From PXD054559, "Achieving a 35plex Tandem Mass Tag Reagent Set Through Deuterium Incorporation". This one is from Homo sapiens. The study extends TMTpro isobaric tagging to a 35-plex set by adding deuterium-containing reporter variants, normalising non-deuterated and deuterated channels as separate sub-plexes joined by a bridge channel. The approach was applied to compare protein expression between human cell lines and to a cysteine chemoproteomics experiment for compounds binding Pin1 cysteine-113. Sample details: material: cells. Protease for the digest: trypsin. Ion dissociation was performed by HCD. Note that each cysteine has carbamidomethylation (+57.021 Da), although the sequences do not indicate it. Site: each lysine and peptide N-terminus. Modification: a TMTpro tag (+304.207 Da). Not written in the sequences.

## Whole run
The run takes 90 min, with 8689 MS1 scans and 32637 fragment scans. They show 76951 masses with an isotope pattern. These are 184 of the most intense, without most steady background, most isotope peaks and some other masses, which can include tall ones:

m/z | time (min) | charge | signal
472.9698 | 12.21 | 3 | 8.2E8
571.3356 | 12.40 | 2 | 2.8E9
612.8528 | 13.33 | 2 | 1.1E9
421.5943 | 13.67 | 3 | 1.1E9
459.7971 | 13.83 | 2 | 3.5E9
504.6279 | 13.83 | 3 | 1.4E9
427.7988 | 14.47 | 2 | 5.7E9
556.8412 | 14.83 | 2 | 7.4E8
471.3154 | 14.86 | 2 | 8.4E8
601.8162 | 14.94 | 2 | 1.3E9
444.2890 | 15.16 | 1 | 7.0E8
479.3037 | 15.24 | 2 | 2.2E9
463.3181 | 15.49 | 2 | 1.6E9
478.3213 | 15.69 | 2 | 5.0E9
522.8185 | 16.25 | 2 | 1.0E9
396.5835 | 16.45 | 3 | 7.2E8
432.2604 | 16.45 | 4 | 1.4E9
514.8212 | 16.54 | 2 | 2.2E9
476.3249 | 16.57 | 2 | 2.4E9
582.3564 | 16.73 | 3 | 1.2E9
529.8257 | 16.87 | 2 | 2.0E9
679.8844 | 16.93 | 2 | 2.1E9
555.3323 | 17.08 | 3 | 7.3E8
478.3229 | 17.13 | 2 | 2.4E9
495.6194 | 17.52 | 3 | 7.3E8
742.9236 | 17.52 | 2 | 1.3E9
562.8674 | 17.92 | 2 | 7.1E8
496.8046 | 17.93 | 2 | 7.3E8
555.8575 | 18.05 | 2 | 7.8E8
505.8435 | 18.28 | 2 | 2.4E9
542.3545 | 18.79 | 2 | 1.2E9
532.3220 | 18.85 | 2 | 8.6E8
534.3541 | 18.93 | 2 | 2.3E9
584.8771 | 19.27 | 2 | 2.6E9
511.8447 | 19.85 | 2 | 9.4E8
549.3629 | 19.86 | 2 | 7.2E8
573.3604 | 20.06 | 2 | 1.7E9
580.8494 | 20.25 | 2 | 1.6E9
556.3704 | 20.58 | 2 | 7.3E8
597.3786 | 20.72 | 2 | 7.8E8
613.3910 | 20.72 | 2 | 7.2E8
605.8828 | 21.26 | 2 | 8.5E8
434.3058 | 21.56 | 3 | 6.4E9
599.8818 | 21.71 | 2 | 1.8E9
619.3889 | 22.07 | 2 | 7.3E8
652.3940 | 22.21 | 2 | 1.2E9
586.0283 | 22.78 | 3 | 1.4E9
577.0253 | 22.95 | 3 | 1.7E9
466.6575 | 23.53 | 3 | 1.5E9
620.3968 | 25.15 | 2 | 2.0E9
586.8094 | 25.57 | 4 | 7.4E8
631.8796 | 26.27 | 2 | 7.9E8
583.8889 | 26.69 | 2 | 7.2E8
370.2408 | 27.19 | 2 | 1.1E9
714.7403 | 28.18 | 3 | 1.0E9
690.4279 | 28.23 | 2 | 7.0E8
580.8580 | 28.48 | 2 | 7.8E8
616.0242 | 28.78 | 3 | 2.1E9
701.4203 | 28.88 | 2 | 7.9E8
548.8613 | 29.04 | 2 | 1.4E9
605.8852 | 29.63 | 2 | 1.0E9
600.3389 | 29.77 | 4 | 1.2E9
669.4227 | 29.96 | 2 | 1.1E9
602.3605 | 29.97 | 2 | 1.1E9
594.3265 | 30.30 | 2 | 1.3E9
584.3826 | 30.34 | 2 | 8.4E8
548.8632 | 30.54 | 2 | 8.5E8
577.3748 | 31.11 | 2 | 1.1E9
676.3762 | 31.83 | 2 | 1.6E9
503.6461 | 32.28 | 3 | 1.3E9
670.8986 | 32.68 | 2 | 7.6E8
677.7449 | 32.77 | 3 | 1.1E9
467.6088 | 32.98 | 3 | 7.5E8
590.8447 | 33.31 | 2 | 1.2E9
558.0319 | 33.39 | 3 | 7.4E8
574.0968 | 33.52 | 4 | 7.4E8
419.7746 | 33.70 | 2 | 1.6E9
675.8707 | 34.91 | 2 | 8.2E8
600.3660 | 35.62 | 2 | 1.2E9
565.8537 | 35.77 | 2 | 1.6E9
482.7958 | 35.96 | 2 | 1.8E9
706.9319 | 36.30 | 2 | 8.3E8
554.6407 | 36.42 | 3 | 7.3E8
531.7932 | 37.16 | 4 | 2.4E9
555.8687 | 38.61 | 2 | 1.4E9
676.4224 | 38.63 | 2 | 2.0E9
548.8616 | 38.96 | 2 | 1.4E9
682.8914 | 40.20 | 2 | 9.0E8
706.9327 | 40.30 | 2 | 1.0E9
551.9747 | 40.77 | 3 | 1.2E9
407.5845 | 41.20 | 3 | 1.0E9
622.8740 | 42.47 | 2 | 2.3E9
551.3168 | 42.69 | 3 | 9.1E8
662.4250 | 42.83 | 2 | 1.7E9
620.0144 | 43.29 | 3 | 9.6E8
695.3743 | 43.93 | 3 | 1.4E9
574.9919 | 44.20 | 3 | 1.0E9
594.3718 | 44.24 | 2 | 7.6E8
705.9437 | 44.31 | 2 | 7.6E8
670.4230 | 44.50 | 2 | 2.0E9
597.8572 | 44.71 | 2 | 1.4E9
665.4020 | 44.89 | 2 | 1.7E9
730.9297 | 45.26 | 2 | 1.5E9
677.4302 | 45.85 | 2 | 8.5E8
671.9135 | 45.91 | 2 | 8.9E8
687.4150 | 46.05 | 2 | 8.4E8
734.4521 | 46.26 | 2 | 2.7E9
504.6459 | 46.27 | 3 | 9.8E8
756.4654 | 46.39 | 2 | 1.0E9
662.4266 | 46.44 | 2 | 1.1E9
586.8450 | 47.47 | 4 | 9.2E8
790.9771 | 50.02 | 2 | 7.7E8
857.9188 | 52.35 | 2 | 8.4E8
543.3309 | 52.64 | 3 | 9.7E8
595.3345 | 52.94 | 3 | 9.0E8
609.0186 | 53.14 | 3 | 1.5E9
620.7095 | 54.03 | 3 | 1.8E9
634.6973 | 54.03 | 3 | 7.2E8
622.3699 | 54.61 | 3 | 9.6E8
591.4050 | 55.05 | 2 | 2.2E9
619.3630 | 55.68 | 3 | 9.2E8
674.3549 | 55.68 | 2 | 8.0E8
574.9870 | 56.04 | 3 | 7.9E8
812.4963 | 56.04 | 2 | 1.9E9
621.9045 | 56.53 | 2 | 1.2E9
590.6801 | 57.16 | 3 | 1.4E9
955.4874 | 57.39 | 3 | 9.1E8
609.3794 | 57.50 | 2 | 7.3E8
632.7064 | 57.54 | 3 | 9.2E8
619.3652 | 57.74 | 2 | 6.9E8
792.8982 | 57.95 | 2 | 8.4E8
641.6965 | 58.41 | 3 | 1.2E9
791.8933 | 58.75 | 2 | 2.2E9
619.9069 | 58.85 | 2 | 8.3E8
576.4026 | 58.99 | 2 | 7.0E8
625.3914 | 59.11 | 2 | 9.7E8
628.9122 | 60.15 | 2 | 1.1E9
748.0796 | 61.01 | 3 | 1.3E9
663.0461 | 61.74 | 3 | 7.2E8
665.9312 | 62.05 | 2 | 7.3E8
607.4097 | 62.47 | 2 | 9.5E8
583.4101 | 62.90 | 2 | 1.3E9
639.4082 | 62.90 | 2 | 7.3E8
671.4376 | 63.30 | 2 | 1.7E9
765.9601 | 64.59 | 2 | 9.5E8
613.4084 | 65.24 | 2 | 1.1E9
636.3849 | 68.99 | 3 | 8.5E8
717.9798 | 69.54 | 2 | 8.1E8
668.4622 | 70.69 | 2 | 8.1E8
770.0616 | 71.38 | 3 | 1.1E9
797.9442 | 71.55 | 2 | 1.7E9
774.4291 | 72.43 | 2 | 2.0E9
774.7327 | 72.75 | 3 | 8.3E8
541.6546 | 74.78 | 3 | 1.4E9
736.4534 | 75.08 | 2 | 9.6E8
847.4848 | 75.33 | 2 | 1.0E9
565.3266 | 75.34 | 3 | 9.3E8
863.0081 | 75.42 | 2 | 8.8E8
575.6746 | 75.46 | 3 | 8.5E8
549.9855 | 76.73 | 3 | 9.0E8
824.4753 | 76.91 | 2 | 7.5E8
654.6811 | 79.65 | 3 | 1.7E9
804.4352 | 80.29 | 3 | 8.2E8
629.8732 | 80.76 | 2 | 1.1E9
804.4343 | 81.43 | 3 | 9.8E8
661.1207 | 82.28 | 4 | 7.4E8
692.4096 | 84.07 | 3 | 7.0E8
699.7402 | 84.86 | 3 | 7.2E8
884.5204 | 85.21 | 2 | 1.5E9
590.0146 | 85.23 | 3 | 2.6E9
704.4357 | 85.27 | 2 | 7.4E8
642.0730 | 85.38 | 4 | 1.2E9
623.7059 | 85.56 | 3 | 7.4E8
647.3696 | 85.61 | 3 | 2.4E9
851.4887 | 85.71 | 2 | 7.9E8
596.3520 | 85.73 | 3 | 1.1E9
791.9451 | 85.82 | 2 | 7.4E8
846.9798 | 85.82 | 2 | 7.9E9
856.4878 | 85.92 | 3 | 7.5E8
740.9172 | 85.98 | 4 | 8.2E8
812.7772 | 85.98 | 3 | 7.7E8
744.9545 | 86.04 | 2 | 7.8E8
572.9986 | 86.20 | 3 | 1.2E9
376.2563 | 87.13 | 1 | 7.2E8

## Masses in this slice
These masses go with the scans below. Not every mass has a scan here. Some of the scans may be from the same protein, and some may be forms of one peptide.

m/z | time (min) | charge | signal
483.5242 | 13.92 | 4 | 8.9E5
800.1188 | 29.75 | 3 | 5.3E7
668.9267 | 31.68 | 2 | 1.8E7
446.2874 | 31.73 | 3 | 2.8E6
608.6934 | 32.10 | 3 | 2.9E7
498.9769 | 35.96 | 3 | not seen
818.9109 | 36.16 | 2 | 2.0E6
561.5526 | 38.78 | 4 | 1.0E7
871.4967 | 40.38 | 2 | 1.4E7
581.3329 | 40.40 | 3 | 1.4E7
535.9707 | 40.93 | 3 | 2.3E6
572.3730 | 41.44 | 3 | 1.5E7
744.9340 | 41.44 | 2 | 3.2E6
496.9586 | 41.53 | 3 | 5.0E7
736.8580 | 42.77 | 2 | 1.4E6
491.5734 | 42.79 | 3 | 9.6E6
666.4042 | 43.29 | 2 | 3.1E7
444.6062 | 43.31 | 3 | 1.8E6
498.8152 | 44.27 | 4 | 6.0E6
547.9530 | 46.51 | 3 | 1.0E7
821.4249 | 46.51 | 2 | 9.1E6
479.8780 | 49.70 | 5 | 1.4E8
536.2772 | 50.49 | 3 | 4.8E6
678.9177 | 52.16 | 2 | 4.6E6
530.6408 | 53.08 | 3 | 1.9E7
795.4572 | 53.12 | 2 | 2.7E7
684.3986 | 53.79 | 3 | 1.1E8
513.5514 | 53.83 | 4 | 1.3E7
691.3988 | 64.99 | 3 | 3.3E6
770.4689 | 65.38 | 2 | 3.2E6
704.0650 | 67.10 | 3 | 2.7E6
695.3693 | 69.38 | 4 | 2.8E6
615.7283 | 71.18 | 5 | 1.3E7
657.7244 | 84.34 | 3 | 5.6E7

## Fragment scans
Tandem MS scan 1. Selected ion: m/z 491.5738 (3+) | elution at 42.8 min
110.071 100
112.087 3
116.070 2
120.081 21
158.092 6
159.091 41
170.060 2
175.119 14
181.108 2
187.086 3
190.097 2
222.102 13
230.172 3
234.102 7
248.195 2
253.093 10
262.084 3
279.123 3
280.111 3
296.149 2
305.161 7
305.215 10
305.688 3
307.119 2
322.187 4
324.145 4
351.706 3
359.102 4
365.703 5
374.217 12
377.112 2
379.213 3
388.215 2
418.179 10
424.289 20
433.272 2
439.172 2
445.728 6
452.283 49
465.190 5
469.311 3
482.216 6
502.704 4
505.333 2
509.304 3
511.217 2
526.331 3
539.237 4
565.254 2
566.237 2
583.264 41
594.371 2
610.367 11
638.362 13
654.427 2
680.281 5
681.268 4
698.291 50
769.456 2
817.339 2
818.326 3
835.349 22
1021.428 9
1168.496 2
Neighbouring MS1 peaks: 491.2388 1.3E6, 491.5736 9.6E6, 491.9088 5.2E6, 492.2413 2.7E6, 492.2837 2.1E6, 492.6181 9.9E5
Annotated peaks: imm. H = 110.07, y5 = 698.29, b1 = 452.28, imm. W = 159.09, y4 = 583.26, y6 = 835.35, imm. F = 120.08, a1 = 424.29, y1 = 175.12, b2 = 638.36, a2 = 610.37, y6(2+) = 418.18, whole tag = 305.22, int(HD) = 253.09, y7 = 1021.43, y2-NH3 = 305.16, y3 = 482.22, y1-NH3 = 158.09, b4(2+) = 445.73, y3-NH3 = 465.19, y5-H2O = 680.28, y7-NH3(2+) = 502.70, y5-NH3 = 681.27, int(DTC-H2O) = 359.10, y2 = 322.19, int(WH) = 324.15, y6(3+) = 279.12, int(TC) = 262.08, b3-H2O(2+) = 379.21, y6-NH3 = 818.33, imm. R-NH3 = 112.09, y6-H2O = 817.34, int(WH-CO) = 296.15, b3(2+) = 388.22, int(DTC) = 377.11, y4-NH3 = 566.24, y4-H2O = 565.25, int(WHD) = 439.17, y7(2+) = 511.22
Best match: FWHDTCFR
How sure: confident
Protein: Isoform 1 of Four and a half LIM domains protein 1 (FHL1, Q13642-1) (or a close relative)

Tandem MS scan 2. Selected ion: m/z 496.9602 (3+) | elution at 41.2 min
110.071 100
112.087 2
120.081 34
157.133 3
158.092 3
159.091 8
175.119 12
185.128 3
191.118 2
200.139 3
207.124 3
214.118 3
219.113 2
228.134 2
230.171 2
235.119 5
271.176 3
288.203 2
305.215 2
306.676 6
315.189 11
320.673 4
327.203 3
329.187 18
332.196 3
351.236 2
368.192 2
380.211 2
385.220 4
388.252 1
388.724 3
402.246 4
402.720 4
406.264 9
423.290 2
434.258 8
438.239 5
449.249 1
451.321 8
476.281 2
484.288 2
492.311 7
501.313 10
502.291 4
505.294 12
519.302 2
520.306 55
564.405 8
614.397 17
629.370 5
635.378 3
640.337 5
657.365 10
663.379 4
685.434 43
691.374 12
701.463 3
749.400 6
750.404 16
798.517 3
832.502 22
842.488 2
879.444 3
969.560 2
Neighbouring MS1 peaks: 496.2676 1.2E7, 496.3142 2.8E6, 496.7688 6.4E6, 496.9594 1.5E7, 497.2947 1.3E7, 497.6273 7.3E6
Annotated peaks: imm. H = 110.07, b2 = 520.31, y6 = 685.43, imm. F = 120.08, y7 = 832.50, b3(2+) = 329.19, y5 = 614.40, y1 = 175.12, y4 = 501.31, b3 = 657.37, b1 = 406.26, a2 = 492.31, b3-NH3 = 640.34, b5(2+) = 438.24, a3 = 629.37, y3-NH3 = 385.22, b3-NH3(2+) = 320.67, b2-H2O = 502.29, b4(2+) = 402.72, y3 = 402.25, y2-NH3 = 271.18, int(AI) = 185.13, int(VN) = 214.12, int(NL-CO) = 200.14, y1-NH3 = 158.09, int(FAI) = 332.20, int(IVN) = 327.20, int(AI-CO) = 157.13, int(NL) = 228.13, whole tag = 305.22, int(FA) = 219.11, y2 = 288.20, imm. R-NH3 = 112.09, y4-NH3 = 484.29, y8 = 969.56, int(FA-CO) = 191.12
Best match: TNHFAIVNLR
How sure: confident
Protein: Fanconi anemia group I protein (FANCI, Q9NVI1)

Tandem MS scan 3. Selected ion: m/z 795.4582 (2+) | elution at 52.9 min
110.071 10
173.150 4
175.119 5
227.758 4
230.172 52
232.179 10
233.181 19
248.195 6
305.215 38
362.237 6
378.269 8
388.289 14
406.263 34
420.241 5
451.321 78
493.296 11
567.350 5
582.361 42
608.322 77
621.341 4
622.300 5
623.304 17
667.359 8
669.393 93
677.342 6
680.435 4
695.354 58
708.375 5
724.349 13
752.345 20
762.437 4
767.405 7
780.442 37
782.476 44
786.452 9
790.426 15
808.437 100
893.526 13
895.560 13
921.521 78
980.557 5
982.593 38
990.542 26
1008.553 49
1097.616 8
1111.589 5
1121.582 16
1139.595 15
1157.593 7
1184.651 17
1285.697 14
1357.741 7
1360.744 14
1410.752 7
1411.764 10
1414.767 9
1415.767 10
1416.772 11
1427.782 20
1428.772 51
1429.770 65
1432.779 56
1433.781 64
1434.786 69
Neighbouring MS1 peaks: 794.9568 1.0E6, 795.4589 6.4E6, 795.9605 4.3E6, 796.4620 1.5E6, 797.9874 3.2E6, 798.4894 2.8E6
Annotated peaks: b5 = 808.44, y3 = 669.39, y1 = 451.32, b6 = 921.52, b3 = 608.32, b4 = 695.35, b7 = 1008.55, y4 = 782.48, y2 = 582.36, y6 = 982.59, whole tag = 305.22, a5 = 780.44, b1 = 406.26, b7-H2O = 990.54, y8 = 1184.65, b8-H2O = 1121.58, b8 = 1139.60, b5-H2O = 790.43, y5 = 895.56, a6 = 893.53, b2 = 493.30, p-H2O(2+) = 786.45, a4 = 667.36, y7 = 1097.62, a1 = 378.27, b4-H2O = 677.34, a7 = 980.56
Best match: TSDSLLSMK
How sure: confident
Protein: Fanconi anemia group I protein (FANCI, Q9NVI1)

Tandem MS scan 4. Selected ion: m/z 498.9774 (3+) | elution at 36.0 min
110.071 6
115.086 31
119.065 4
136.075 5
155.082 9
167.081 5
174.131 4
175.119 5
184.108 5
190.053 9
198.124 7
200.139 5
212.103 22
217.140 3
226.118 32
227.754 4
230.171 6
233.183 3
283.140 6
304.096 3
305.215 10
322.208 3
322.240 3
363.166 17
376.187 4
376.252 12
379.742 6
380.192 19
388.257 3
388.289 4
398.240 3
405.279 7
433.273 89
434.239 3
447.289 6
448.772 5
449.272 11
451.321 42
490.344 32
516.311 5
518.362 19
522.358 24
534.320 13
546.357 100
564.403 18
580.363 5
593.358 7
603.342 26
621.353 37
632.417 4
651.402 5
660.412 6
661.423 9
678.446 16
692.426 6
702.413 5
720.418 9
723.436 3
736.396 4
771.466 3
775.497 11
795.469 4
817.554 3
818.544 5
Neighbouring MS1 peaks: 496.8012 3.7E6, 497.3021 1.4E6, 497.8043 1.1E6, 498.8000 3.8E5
Annotated peaks: y1 = 451.32, b4 = 621.35, b4-H2O = 603.34, y2 = 564.40, y3 = 678.45, b3 = 534.32, b1 = 376.25, y4 = 775.50, whole tag = 305.22, y3-NH3 = 661.42, b5 = 720.42, a4 = 593.36, b2 = 447.29, y4-NH3(2+) = 379.74, a5 = 692.43, b3-H2O = 516.31, b5-H2O = 702.41, y4(2+) = 388.26
Best match: AASSVPNLK
How sure: confident
Protein: Microtubule-associated protein 1S (MAP1S, Q66K74)

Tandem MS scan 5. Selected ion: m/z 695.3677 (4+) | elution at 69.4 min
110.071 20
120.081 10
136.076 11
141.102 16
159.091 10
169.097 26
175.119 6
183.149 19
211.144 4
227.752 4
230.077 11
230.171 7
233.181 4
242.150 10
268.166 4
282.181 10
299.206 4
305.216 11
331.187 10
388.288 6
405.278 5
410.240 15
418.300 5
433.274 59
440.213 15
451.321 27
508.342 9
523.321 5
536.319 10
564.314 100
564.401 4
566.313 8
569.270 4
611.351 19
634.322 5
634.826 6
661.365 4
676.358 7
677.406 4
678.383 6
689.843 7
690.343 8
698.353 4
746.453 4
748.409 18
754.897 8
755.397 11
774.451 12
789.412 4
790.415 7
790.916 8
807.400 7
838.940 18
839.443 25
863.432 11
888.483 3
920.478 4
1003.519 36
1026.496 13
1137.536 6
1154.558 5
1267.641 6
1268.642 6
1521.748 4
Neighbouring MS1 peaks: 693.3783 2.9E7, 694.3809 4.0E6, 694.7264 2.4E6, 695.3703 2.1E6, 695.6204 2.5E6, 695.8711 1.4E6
Annotated peaks: b2 = 564.31, b1 = 433.27, b7 = 1003.52, y1 = 451.32, int(PA) = 169.10, y11(2+) iso1 = 839.44, imm. H = 110.07, int(PI-CO) = 183.15, y2 = 611.35, y11(2+) = 838.94, y3 = 748.41, int(PA-CO) = 141.10, int(PALQ) = 410.24, int(PIGGD) = 440.21, y5 = 1026.50, b4 = 774.45, int(GGD) = 230.08, y9(2+) iso1 = 755.40, y4 = 863.43, whole tag = 305.22, imm. Y = 136.08, int(PAL) = 282.18, a2 = 536.32, int(LQ) = 242.15, y9(2+) = 754.90, y10(2+) iso1 = 790.92, y8-NH3(2+) iso1 = 690.34, y10(2+) = 790.42, y8-NH3(2+) = 689.84, y7 iso1 = 1268.64, y7 = 1267.64, y7(2+) iso1 = 634.83, y6-NH3 = 1137.54, y7(2+) = 634.32, int(PALQL) = 523.32, y6 = 1154.56, a1 = 405.28, y6-NH3(2+) = 569.27, int(PI) = 211.14, int(PIG) = 268.17, y8(2+) = 698.35, a4 = 746.45, b3 = 661.37
Best match: QMPIGGDVPALQLQYDHCK
How sure: confident
Protein: Utrophin (UTRN, P46939)

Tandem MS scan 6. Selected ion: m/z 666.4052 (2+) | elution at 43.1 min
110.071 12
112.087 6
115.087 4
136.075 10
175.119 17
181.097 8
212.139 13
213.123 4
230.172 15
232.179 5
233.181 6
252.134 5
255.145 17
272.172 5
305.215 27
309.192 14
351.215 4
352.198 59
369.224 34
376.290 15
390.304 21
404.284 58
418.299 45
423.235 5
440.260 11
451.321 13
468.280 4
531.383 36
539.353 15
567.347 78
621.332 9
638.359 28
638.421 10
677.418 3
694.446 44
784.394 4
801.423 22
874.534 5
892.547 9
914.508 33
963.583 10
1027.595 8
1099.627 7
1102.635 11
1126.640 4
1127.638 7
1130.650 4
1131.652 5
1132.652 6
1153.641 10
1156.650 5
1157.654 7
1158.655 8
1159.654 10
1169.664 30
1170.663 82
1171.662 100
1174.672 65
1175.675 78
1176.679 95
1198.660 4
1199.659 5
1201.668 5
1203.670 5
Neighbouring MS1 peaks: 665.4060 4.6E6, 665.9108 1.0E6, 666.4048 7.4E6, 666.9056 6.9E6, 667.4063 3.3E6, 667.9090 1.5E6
Annotated peaks: y3-NH3 = 352.20, b1 = 418.30, b3 = 694.45, b2 = 531.38, y3 = 369.22, y8 = 914.51, y6 = 638.36, whole tag = 305.22, y7 = 801.42, a1 = 390.30, y1 = 175.12, y2-NH3 = 255.15, y4 = 440.26, b6 = 963.58, imm. Y = 136.08, b5 = 892.55, y6-NH3 = 621.33, imm. R-NH3 = 112.09, y4-NH3 = 423.24, y2 = 272.17, b5-H2O = 874.53, y7-NH3 = 784.39, y3-H2O = 351.22
Best match: IIYPTAPPR
How sure: confident
Protein: Lysophospholipase-like protein 1 (LYPLAL1, Q5VWZ2)

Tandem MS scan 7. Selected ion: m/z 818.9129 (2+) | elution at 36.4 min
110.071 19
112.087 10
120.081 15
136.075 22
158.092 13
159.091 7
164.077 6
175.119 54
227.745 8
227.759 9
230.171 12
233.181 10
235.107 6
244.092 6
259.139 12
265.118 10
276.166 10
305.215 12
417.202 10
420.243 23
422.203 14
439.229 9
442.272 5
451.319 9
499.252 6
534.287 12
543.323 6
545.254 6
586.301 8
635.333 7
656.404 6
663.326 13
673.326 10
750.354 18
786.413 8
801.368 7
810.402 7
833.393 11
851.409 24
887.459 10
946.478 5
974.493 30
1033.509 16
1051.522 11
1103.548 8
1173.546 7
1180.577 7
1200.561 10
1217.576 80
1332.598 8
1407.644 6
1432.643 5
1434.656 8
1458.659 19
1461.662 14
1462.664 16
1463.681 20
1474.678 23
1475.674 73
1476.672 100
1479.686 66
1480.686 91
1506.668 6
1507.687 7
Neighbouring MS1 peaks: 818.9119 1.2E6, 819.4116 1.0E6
Annotated peaks: y10 = 1217.58, y1 = 175.12, y8 = 974.49, b5 = 851.41, b1 = 420.24, imm. Y = 136.08, b4 = 750.35, b7-H2O = 1033.51, imm. F = 120.08, y3-NH3 = 422.20, y1-NH3 = 158.09, b3 = 663.33, b2 = 534.29, y2-NH3 = 259.14, whole tag = 305.22, b5-H2O = 833.39, b7 = 1051.52, y5 = 673.33, int(YT) = 265.12, y2 = 276.17, y7 = 887.46, imm. R-NH3 = 112.09, y10-NH3 = 1200.56, y3 = 439.23, y4 = 586.30, y9 = 1103.55, y6 = 786.41, a3 = 635.33, b8-H2O = 1180.58, p-NH3(2+) = 810.40, int(NE) = 244.09, int(SF) = 235.11, b6-H2O = 946.48
Best match: DNESTISFYTR
How sure: confident
Protein: Mitogen-activated protein kinase kinase kinase 6 (MAP3K6, O95382)

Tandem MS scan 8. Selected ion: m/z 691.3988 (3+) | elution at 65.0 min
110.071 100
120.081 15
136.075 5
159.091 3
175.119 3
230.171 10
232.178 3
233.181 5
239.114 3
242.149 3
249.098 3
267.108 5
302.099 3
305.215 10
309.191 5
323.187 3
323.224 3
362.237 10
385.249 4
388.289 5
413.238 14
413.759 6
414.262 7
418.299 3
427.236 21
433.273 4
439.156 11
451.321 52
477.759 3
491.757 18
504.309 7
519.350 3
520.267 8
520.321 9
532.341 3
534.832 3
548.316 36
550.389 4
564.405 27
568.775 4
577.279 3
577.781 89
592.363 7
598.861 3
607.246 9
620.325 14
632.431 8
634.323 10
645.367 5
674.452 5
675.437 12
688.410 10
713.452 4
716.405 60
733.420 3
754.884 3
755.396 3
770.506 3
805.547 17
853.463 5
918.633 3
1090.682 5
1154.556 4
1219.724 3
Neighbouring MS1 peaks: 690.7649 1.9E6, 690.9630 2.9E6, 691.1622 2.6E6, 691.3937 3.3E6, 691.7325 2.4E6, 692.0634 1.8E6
Annotated peaks: imm. H = 110.07, b8(2+) = 577.78, b4 = 716.41, y1 = 451.32, b2 = 548.32, y2 = 564.41, b5(2+) = 427.24, b6(2+) = 491.76, y4 = 805.55, y3-NH3 = 675.44, int(HEGD) = 439.16, a4 = 688.41, b9(2+) = 634.32, b1 = 362.24, whole tag = 305.22, a2 = 520.32, int(PAHEGD) = 607.25, b7(2+) = 520.27, b5 = 853.46, int(HE) = 267.11, b3 = 645.37, y7 = 1090.68, y3-H2O = 674.45, b8-H2O(2+) = 568.78, b8 = 1154.56, y5 = 918.63, y8 = 1219.72, int(HE-CO) = 239.11, int(LQ) = 242.15, int(EGD) = 302.10, int(HE-H2O) = 249.10, imm. W = 159.09
Best match: GWPAHEGDILQIK
How sure: confident
Protein: WD repeat-containing protein 81 (WDR81, Q562E7)

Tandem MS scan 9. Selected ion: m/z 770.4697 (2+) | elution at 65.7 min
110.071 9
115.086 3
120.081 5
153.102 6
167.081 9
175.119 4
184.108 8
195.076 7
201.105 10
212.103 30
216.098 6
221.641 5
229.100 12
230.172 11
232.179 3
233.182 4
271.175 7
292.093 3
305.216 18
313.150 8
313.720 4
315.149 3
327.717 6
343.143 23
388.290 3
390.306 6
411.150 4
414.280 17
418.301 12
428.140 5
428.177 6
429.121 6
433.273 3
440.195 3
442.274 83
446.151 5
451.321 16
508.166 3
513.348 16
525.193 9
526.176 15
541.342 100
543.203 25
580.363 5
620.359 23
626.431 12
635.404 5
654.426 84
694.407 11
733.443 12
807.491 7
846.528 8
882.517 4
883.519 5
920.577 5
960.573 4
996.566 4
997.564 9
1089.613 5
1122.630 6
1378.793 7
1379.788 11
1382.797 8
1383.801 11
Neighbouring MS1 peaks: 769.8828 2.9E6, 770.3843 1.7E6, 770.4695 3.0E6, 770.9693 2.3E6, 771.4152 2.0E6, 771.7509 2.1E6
Annotated peaks: b3 = 620.36, whole tag = 305.22, y1 = 451.32, b1 = 418.30, b4 = 733.44, y3 = 694.41, b5 = 846.53, y4 = 807.49, y7 = 1122.63, a1 = 390.31, b7 = 1089.61, y2 = 580.36, y5 = 920.58, b6 = 960.57
Best match: LSDILNEK
How sure: confident
Protein: Fanconi anemia group I protein (FANCI, Q9NVI1)

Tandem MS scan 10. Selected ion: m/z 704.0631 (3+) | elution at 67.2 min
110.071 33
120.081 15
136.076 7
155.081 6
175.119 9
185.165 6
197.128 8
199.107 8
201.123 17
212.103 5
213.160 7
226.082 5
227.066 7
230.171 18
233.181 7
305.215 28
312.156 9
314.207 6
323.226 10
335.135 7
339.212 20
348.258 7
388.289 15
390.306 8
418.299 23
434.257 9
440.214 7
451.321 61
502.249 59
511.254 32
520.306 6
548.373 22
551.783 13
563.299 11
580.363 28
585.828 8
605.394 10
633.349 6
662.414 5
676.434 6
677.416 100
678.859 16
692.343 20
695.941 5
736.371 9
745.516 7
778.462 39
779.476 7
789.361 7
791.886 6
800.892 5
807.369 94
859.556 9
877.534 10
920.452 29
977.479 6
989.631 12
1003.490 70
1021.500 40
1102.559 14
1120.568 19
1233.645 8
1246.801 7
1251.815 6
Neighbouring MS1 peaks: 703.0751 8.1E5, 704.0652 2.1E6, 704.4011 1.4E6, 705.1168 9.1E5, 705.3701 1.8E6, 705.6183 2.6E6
Annotated peaks: y3 = 677.42, b4 = 807.37, b6-H2O = 1003.49, y1 = 451.32, b6 = 1021.50, y4 = 778.46, b5 = 920.45, y2 = 580.36, whole tag = 305.22, y3(2+) = 339.21, b3 = 692.34, b7 = 1120.57, int(TV) = 201.12, b7-H2O = 1102.56, b2 = 563.30, y5 = 877.53, b1 = 434.26, int(TP) = 199.11, b8 = 1233.65, b4-H2O = 789.36, int(VL) = 213.16, int(ITV) = 314.21, int(VL-CO) = 185.17
Best match: EEEDITVLVTPEK
How sure: confident
Protein: Proline/serine-rich coiled-coil protein 1 (PSRC1, Q6PGN9)

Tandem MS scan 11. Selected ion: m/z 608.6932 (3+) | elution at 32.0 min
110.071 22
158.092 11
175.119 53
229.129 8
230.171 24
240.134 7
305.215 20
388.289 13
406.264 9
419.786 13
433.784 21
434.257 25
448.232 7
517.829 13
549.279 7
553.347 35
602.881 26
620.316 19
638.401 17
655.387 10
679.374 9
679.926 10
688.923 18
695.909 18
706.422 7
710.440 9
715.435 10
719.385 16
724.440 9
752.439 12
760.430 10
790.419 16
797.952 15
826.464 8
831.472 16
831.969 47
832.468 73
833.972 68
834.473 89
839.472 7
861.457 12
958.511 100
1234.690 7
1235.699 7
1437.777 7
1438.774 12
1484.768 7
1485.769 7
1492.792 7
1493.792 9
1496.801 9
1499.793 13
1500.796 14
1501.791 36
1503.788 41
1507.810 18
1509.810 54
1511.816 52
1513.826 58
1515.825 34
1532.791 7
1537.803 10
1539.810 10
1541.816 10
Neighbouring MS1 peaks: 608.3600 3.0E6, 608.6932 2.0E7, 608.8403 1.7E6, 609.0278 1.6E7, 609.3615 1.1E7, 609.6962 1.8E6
Annotated peaks: y10 = 958.51, y1 = 175.12, b5(2+) = 553.35, b6(2+) = 602.88, b1 = 434.26, b2(2+) = 433.78, whole tag = 305.22, y6 = 620.32, y11(2+) = 695.91, b8(2+) = 688.92, b7(2+) = 638.40, y7 = 719.39, y8 = 790.42, b4(2+) = 517.83, y9 = 861.46, y1-NH3 = 158.09, b9-H2O(2+) = 715.44, a1 = 406.26, b9(2+) = 724.44, y2-NH3 = 229.13, y5 = 549.28, y4 = 448.23, int(PAA) = 240.13
Best match: EKPAAVATAMAR
How sure: confident
Protein: Fanconi anemia group I protein (FANCI, Q9NVI1)

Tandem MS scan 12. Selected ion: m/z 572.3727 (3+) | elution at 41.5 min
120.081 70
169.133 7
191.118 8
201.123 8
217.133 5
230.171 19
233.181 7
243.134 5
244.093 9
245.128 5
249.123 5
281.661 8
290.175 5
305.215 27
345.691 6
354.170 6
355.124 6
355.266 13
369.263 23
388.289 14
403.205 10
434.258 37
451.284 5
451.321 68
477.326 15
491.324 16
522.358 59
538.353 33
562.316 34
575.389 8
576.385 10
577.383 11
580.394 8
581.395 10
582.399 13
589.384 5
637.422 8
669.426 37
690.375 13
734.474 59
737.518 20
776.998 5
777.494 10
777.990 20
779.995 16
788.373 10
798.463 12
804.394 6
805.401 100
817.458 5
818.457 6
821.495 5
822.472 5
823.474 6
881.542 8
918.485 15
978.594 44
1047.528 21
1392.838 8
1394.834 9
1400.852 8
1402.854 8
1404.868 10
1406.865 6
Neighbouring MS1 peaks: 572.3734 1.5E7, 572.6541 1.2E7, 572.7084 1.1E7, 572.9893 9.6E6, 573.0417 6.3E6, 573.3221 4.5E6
Annotated peaks: imm. F = 120.08, y1 = 451.32, y4 = 734.47, y6 = 978.59, y2 = 538.35, whole tag = 305.22, b1(2+) = 369.26, b1 = 737.52, b3(2+) = 491.32, y3 = 637.42, y5 = 881.54, b5(2+) = 589.38
Best match: KPFPVSK
How sure: confident
Protein: TATA box-binding protein-associated factor RNA polymerase I subunit B (TAF1B, Q53T94)

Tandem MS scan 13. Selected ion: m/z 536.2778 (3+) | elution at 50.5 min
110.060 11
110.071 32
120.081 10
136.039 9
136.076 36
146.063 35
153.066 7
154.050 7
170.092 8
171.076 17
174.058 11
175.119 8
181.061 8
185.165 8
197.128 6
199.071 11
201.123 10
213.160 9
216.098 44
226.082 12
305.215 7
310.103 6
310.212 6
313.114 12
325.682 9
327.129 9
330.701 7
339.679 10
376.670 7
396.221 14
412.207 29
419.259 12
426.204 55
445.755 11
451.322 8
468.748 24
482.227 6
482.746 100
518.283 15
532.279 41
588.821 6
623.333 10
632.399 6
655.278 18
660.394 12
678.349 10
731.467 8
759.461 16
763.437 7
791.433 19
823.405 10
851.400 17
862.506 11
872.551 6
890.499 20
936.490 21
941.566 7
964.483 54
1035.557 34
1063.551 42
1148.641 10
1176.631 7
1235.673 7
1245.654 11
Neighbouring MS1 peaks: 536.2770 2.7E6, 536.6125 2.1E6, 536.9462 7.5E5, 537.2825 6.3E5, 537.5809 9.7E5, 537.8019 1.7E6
Annotated peaks: no assignments
Best match: no reliable match

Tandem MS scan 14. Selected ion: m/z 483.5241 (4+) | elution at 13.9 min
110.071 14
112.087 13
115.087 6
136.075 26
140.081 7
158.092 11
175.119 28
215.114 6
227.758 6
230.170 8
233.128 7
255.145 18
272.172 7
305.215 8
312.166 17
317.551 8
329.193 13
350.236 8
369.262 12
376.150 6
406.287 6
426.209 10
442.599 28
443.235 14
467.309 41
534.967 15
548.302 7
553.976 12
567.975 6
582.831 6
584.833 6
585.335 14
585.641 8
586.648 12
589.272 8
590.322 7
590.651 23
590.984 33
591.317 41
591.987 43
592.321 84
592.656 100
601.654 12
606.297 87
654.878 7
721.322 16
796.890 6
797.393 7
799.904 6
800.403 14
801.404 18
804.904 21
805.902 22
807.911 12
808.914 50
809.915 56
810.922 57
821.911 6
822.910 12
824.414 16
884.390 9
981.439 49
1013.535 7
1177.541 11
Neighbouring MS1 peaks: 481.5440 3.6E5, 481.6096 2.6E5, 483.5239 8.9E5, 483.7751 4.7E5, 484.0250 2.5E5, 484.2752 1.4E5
Annotated peaks: y5 = 606.30, y8 = 981.44, b3-NH3(2+) = 467.31, b6(3+) = 442.60, y1 = 175.12, imm. Y = 136.08, y2-NH3 = 255.15, y3-NH3 = 312.17, y6 = 721.32, b8(3+) = 534.97, y4 = 443.24, imm. R-NH3 = 112.09, y3 = 329.19, b1(2+) = 369.26, b9(3+) = 553.98, y10-NH3 = 1177.54, y1-NH3 = 158.09, y4-NH3 = 426.21, y7 = 884.39, b3(3+) = 317.55, whole tag = 305.22, y5-NH3 = 589.27, b6-NH3(2+) = 654.88, y2 = 272.17, int(PYD) = 376.15
Best match: KGRPYDYNGPR
How sure: confident
Protein: Protein disulfide-isomerase A4 (PDIA4, P13667)

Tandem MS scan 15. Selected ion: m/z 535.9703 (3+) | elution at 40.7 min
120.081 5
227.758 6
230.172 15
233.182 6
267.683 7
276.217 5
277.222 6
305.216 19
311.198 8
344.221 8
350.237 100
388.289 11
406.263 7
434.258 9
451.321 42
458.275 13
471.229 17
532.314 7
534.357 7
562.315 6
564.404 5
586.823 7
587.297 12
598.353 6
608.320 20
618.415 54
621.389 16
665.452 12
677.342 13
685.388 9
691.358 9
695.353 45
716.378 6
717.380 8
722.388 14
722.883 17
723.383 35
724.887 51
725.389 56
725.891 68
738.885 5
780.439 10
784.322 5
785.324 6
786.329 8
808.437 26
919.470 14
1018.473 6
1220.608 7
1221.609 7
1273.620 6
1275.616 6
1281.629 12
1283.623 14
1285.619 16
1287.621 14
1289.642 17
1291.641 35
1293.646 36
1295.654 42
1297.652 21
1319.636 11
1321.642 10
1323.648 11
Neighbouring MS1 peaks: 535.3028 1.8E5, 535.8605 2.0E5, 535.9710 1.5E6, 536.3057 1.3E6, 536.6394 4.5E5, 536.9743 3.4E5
Compared with scan 3, the neutral mass is about 15.99 Da heavier. Recurring here: scan 3's b1, b3, b4, b5 and y1. Moved by the same mass: that scan's y2 to 598.35, y3 to 685.39.
Annotated peaks: b4 = 695.35, y1 = 451.32, b5 = 808.44, b3 = 608.32, whole tag = 305.22, y3-CH4SO = 621.39, b4-H2O = 677.34, a5 = 780.44, y3 = 685.39, b1 = 406.26, y2-CH4SO = 534.36, y2 = 598.35
Best match: TSDSLLSM(ox)K
How sure: confident
Protein: Fanconi anemia group I protein (FANCI, Q9NVI1)

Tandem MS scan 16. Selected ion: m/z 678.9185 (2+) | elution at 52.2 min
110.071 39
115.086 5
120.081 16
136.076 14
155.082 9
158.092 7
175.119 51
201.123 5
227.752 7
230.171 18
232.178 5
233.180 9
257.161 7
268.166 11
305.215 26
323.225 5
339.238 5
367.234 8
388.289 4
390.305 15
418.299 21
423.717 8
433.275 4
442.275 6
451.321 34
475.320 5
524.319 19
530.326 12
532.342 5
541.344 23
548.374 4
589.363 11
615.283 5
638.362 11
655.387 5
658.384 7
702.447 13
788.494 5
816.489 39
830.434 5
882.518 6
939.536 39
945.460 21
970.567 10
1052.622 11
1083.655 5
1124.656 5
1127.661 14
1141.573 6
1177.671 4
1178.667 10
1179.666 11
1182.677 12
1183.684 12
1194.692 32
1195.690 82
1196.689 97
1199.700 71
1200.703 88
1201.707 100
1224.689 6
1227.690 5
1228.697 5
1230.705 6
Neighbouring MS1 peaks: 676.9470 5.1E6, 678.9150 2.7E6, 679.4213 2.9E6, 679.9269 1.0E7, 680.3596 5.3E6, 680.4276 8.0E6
Annotated peaks: y1 = 175.12, b6 = 816.49, y10 = 939.54, whole tag = 305.22, y5 = 541.34, b1 = 418.30, y5-NH3 = 524.32, a1 = 390.31, b5 = 702.45, b4 = 589.36, y6-NH3 = 638.36, int(PGL) = 268.17, b8 = 970.57, int(PGLV) = 367.23, y2-NH3 = 257.16, y1-NH3 = 158.09, y9 = 882.52, b3 = 532.34, a6 = 788.49, b2 = 475.32, b9 = 1083.66, y6 = 655.39
Best match: LGGGLNPGLVR
How sure: confident
Protein: WD repeat-containing protein 81 (WDR81, Q562E7)

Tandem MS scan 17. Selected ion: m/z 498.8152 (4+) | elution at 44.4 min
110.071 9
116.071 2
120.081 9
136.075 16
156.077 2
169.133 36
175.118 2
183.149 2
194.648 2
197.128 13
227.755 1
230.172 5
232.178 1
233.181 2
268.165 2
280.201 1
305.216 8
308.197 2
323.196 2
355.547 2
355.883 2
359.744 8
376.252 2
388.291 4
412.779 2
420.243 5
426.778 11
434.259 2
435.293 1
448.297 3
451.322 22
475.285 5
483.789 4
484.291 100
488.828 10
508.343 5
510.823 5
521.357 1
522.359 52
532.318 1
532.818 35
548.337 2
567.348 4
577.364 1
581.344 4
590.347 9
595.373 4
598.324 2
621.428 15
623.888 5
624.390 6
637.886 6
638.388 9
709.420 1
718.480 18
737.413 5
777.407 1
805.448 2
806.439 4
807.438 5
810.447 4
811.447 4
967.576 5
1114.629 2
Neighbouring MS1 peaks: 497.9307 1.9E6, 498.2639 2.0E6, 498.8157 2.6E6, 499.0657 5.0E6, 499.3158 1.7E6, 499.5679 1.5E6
Annotated peaks: b3(2+) = 484.29, y2 = 522.36, int(PV-CO) = 169.13, b4(2+) = 532.82, y1 = 451.32, y4 = 718.48, y3 = 621.43, int(PV) = 197.13, b2(2+) = 426.78, b6(2+) iso1 = 638.39, whole tag = 305.22, y4(2+) = 359.74, b6(2+) = 637.89, b1 = 420.24, b3-H2O(2+) = 475.29, b3 = 967.58, b5(2+) = 581.34, int(PVA) = 268.17, int(PPI) = 308.20, int(KD) = 548.34
Best match: DKDPPIPVAK
How sure: confident
Protein: Protein disulfide-isomerase A4 (PDIA4, P13667)

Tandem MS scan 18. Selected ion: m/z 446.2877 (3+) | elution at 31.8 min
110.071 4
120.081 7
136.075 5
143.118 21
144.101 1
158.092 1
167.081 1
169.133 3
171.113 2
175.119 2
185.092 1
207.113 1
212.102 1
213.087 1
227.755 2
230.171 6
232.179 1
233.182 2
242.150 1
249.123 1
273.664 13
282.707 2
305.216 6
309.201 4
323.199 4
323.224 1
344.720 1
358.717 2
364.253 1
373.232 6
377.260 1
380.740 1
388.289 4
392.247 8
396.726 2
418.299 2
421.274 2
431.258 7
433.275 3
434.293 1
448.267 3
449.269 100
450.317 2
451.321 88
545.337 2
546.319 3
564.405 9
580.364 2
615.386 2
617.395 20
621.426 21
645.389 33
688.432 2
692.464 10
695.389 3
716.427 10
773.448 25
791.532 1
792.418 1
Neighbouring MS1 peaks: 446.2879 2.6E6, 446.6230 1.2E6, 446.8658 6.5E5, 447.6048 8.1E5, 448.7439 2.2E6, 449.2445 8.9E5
Annotated peaks: b2 = 449.27, y1 = 451.32, b4 = 645.39, b6 = 773.45, y3 = 621.43, int(VA-CO) = 143.12, a4 = 617.40, b5 = 716.43, y4 = 692.46, y2 = 564.41, b1 = 392.25, b2-H2O = 431.26, whole tag = 305.22, b3 = 546.32, y2(2+) = 282.71, int(VA) = 171.11, a5 = 688.43, a2 = 421.27, y1-NH3 = 434.29, y5 = 791.53, a1 = 364.25, int(AGI) = 242.15
Best match: SGPVAGIK
How sure: confident
Protein: Utrophin (UTRN, P46939)

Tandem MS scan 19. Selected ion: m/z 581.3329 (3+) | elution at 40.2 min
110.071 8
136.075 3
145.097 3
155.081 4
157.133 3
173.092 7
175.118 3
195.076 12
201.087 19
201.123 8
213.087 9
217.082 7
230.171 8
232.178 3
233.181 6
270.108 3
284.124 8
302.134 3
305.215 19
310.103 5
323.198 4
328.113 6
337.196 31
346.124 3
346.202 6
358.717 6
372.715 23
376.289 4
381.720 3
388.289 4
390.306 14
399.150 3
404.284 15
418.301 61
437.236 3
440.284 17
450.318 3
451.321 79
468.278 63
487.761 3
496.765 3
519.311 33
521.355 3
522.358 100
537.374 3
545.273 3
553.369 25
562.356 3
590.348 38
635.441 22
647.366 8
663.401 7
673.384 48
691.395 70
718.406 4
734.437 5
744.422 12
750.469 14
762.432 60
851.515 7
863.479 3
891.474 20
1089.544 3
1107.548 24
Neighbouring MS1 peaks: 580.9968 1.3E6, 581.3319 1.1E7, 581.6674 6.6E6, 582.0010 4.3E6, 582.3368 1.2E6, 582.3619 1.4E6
Annotated peaks: y2 = 522.36, y1 = 451.32, b4 = 691.40, b5 = 762.43, b4-H2O = 673.38, b3 = 590.35, b2 = 519.31, b8 = 1107.55, y3 = 635.44, b6 = 891.47, whole tag = 305.22, int(AE) = 201.09, b1 = 404.28, y4 = 750.47, b5-H2O = 744.42, int(TAE-H2O) = 284.12, int(TD) = 217.08, a4 = 663.40, int(AT) = 173.09, y5 = 851.52, int(ETD-H2O) = 328.11, a5 = 734.44, int(AT-H2O) = 155.08, a1 = 376.29, int(TAE) = 302.13, int(ETD) = 346.12, a3 = 562.36, a6 = 863.48, b8-H2O = 1089.54, int(AT-CO) = 145.10
Best match: VDATAETDLAK
How sure: confident
Protein: Protein disulfide-isomerase A4 (PDIA4, P13667)

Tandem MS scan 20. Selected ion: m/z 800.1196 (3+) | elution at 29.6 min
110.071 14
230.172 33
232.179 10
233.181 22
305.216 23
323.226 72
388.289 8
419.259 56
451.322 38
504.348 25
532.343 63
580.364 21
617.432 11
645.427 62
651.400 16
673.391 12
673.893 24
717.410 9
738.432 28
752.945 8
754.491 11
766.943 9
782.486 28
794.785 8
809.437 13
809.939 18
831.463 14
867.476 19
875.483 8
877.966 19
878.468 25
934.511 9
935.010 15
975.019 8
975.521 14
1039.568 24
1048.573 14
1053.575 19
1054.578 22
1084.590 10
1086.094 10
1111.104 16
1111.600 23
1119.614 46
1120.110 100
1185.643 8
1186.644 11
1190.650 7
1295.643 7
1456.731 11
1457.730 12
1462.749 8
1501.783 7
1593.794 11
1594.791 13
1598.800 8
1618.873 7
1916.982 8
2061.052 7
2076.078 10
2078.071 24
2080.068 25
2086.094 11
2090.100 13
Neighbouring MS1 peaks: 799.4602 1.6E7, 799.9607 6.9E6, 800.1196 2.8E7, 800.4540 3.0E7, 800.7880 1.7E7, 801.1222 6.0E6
Annotated peaks: no assignments
Best match: no peptide assigned

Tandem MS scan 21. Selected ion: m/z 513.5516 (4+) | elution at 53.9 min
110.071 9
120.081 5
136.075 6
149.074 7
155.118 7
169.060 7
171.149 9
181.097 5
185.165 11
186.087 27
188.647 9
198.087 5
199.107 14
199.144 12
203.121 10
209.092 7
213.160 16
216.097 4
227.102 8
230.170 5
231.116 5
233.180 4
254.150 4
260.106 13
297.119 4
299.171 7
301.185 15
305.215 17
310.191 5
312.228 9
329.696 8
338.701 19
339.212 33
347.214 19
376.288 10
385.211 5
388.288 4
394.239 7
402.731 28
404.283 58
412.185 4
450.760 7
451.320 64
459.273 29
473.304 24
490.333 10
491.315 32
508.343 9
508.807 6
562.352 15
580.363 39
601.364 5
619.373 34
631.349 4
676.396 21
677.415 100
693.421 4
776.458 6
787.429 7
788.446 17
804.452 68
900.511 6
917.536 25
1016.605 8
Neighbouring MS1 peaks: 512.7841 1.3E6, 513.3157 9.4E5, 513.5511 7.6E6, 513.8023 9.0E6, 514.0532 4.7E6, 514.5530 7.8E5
Annotated peaks: y3 = 677.42, b5 = 804.45, y1 = 451.32, b1 = 404.28, y2 = 580.36, b3 = 619.37, y3(2+) = 339.21, b2 = 491.32, int(QG) = 186.09, b6 = 917.54, b2-H2O = 473.30, b4 = 676.40, y4-NH3 = 788.45, whole tag = 305.22, int(LV) = 213.16, y2-H2O = 562.35, int(PE-CO) = 199.11, int(MQ) = 260.11, int(VV) = 199.14, int(LV-CO) = 185.17, int(VM-CO) = 203.12, a1 = 376.29, int(VV-CO) = 171.15, int(LVV) = 312.23, b7 = 1016.61, int(PE) = 227.10, int(PE-H2O) = 209.09, int(GQL) = 299.17, b5-NH3 = 787.43, y4-H2O(2+) = 394.24, b6-NH3 = 900.51, a5 = 776.46, int(VM) = 231.12, b3-H2O = 601.36, int(SQ-H2O) = 198.09, int(SQ) = 216.10
Best match: VSQGQLVVMQPEK
How sure: confident
Protein: Protein disulfide-isomerase A4 (PDIA4, P13667)

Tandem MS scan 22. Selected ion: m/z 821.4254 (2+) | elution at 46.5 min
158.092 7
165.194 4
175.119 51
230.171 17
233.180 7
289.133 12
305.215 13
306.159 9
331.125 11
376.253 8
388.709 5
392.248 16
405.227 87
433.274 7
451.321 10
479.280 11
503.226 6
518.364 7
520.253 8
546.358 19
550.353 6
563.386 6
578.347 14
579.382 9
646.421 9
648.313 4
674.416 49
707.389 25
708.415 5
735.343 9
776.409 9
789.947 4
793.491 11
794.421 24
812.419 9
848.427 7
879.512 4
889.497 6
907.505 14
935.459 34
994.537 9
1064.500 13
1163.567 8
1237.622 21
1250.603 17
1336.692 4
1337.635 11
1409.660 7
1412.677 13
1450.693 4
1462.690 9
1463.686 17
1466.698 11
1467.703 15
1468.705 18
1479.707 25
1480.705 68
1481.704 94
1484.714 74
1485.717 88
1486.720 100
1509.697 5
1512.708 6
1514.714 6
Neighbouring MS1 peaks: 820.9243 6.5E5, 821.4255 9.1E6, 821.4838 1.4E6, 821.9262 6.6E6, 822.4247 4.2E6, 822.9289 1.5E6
Annotated peaks: y3 = 405.23, y1 = 175.12, y8 = 935.46, b4 = 707.39, b5 = 794.42, b9 = 1237.62, y11 = 1250.60, b1 = 392.25, b3 = 578.35, b6 = 907.51, whole tag = 305.22, y9 = 1064.50, y2-NH3 = 289.13, b2 = 479.28, int(SQD) = 331.13, y2 = 306.16, y6 = 735.34, p-H2O(2+) = 812.42, b7 = 994.54, b5-H2O = 776.41, y10 = 1163.57, y4 = 520.25, y7 = 848.43, y1-NH3 = 158.09, y4-NH3 = 503.23, b6-H2O = 889.50, a3 = 550.35, y5 = 648.31, b11-NH3 = 1450.69, b10 = 1336.69, a6 = 879.51
Best match: SSVESLSQDVMR
How sure: confident
Protein: Vacuolar protein sorting-associated protein 52 homolog (VPS52, Q8N1B4)

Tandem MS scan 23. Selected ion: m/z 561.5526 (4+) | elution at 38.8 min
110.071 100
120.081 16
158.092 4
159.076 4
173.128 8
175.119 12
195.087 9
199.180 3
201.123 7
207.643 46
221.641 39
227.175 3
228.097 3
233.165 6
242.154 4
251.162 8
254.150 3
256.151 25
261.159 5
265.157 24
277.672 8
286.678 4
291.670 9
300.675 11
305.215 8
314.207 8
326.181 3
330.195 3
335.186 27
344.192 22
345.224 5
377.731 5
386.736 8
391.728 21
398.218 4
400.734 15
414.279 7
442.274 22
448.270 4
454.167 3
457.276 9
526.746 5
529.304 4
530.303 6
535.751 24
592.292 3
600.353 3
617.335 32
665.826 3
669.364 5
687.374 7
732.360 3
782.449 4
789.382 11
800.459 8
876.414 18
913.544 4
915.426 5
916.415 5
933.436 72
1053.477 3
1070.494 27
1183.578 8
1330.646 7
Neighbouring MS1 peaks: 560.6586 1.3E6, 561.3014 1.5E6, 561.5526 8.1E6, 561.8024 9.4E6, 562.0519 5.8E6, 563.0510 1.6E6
Annotated peaks: imm. H = 110.07, y10 = 933.44, b1(2+) = 221.64, y6 = 617.34, b4-H2O(2+) = 335.19, y11 = 1070.49, b2-H2O(2+) = 256.15, b2(2+) = 265.16, y11(2+) = 535.75, b1 = 442.27, b4(2+) = 344.19, b5-H2O(2+) = 391.73, y9 = 876.41, imm. F = 120.08, b5(2+) = 400.73, y1 = 175.12, y8 = 789.38, b3(2+) = 300.68, b3-H2O(2+) = 291.67, int(HG) = 195.09, b6(2+) = 457.28, y12 = 1183.58, int(SL-CO) = 173.13, whole tag = 305.22, int(SLI) = 314.21, b5 = 800.46, int(SL) = 201.12, y13 = 1330.65, b4 = 687.37, a1 = 414.28, int(IF-CO) = 233.17, y5 = 530.30, y3 = 345.22, y11-H2O(2+) = 526.75, int(IF) = 261.16, y10-H2O = 915.43, y10-NH3 = 916.42, b4-H2O = 669.36, int(SA) = 159.08, b2 = 529.30, b6-H2O(2+) = 448.27, b6 = 913.54, y1-NH3 = 158.09, b5-H2O = 782.45, int(FLH) = 398.22, int(LI-CO) = 199.18, y7 = 732.36, y13(2+) = 665.83, int(LI) = 227.18, y11-NH3 = 1053.48, y12(2+) = 592.29
Best match: HSASLIFLHGSGDSGQGLR
How sure: confident
Protein: Lysophospholipase-like protein 1 (LYPLAL1, Q5VWZ2)

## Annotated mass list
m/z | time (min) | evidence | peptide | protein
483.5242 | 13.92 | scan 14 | KGRPYDYNGPR | PDIA4
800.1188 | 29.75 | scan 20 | unassigned | -
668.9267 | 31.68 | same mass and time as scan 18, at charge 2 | SGPVAGIK | UTRN
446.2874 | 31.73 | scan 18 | SGPVAGIK | UTRN
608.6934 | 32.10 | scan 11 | EKPAAVATAMAR | FANCI
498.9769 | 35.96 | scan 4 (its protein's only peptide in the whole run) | AASSVPNLK | MAP1S (rests on one peptide)
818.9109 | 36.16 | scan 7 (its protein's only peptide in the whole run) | DNESTISFYTR | MAP3K6 (rests on one peptide)
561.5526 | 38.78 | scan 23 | HSASLIFLHGSGDSGQGLR | LYPLAL1
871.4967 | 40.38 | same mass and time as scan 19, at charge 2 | VDATAETDLAK | PDIA4
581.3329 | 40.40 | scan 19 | VDATAETDLAK | PDIA4
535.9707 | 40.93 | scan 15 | TSDSLLSM(ox)K | FANCI
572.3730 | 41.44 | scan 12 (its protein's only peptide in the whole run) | KPFPVSK | TAF1B (rests on one peptide)
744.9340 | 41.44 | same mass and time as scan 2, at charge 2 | TNHFAIVNLR | FANCI
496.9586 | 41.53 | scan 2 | TNHFAIVNLR | FANCI
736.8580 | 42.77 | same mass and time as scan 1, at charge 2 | FWHDTCFR | FHL1 (or a close relative)
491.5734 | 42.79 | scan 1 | FWHDTCFR | FHL1 (or a close relative)
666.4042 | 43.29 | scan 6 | IIYPTAPPR | LYPLAL1
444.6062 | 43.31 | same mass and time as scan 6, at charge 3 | IIYPTAPPR | LYPLAL1
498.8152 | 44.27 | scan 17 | DKDPPIPVAK | PDIA4
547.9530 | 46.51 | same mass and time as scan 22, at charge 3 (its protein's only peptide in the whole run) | SSVESLSQDVMR | VPS52 (rests on one peptide)
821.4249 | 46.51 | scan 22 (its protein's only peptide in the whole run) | SSVESLSQDVMR | VPS52 (rests on one peptide)
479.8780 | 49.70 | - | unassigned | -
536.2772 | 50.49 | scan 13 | unassigned | -
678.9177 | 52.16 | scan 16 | LGGGLNPGLVR | WDR81
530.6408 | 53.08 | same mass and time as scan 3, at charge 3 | TSDSLLSMK | FANCI
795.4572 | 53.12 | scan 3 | TSDSLLSMK | FANCI
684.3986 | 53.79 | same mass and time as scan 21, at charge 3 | VSQGQLVVMQPEK | PDIA4
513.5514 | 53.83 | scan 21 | VSQGQLVVMQPEK | PDIA4
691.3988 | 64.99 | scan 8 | GWPAHEGDILQIK | WDR81
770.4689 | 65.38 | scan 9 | LSDILNEK | FANCI
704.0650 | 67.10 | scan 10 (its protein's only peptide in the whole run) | EEEDITVLVTPEK | PSRC1 (rests on one peptide)
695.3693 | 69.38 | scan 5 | QMPIGGDVPALQLQYDHCK | UTRN
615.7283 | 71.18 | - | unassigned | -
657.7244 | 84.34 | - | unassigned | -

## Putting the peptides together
- Scans 2, 3, 9, 11 and 15: 4 peptides of Fanconi anemia group I protein (FANCI, Q9NVI1). These scans cover residues 781-788, 800-808, 1069-1078 and 1231-1242 of its 1328 residues.
- Scans 5 and 18: 2 peptides of Utrophin (UTRN, P46939). These scans cover residues 1085-1092 and 2585-2603 of its 3433 residues.
- Scans 6 and 23: 2 peptides of Lysophospholipase-like protein 1 (LYPLAL1, Q5VWZ2). These scans cover residues 20-38 and 56-64 of its 237 residues.
- Scans 8 and 16: 2 peptides of WD repeat-containing protein 81 (WDR81, Q562E7). These scans cover residues 1780-1790 and 1823-1835 of its 1941 residues.
- Scans 14, 17, 19 and 21: 4 peptides of Protein disulfide-isomerase A4 (PDIA4, P13667). These scans cover residues 110-119, 235-245, 260-270 and 350-362 of its 645 residues.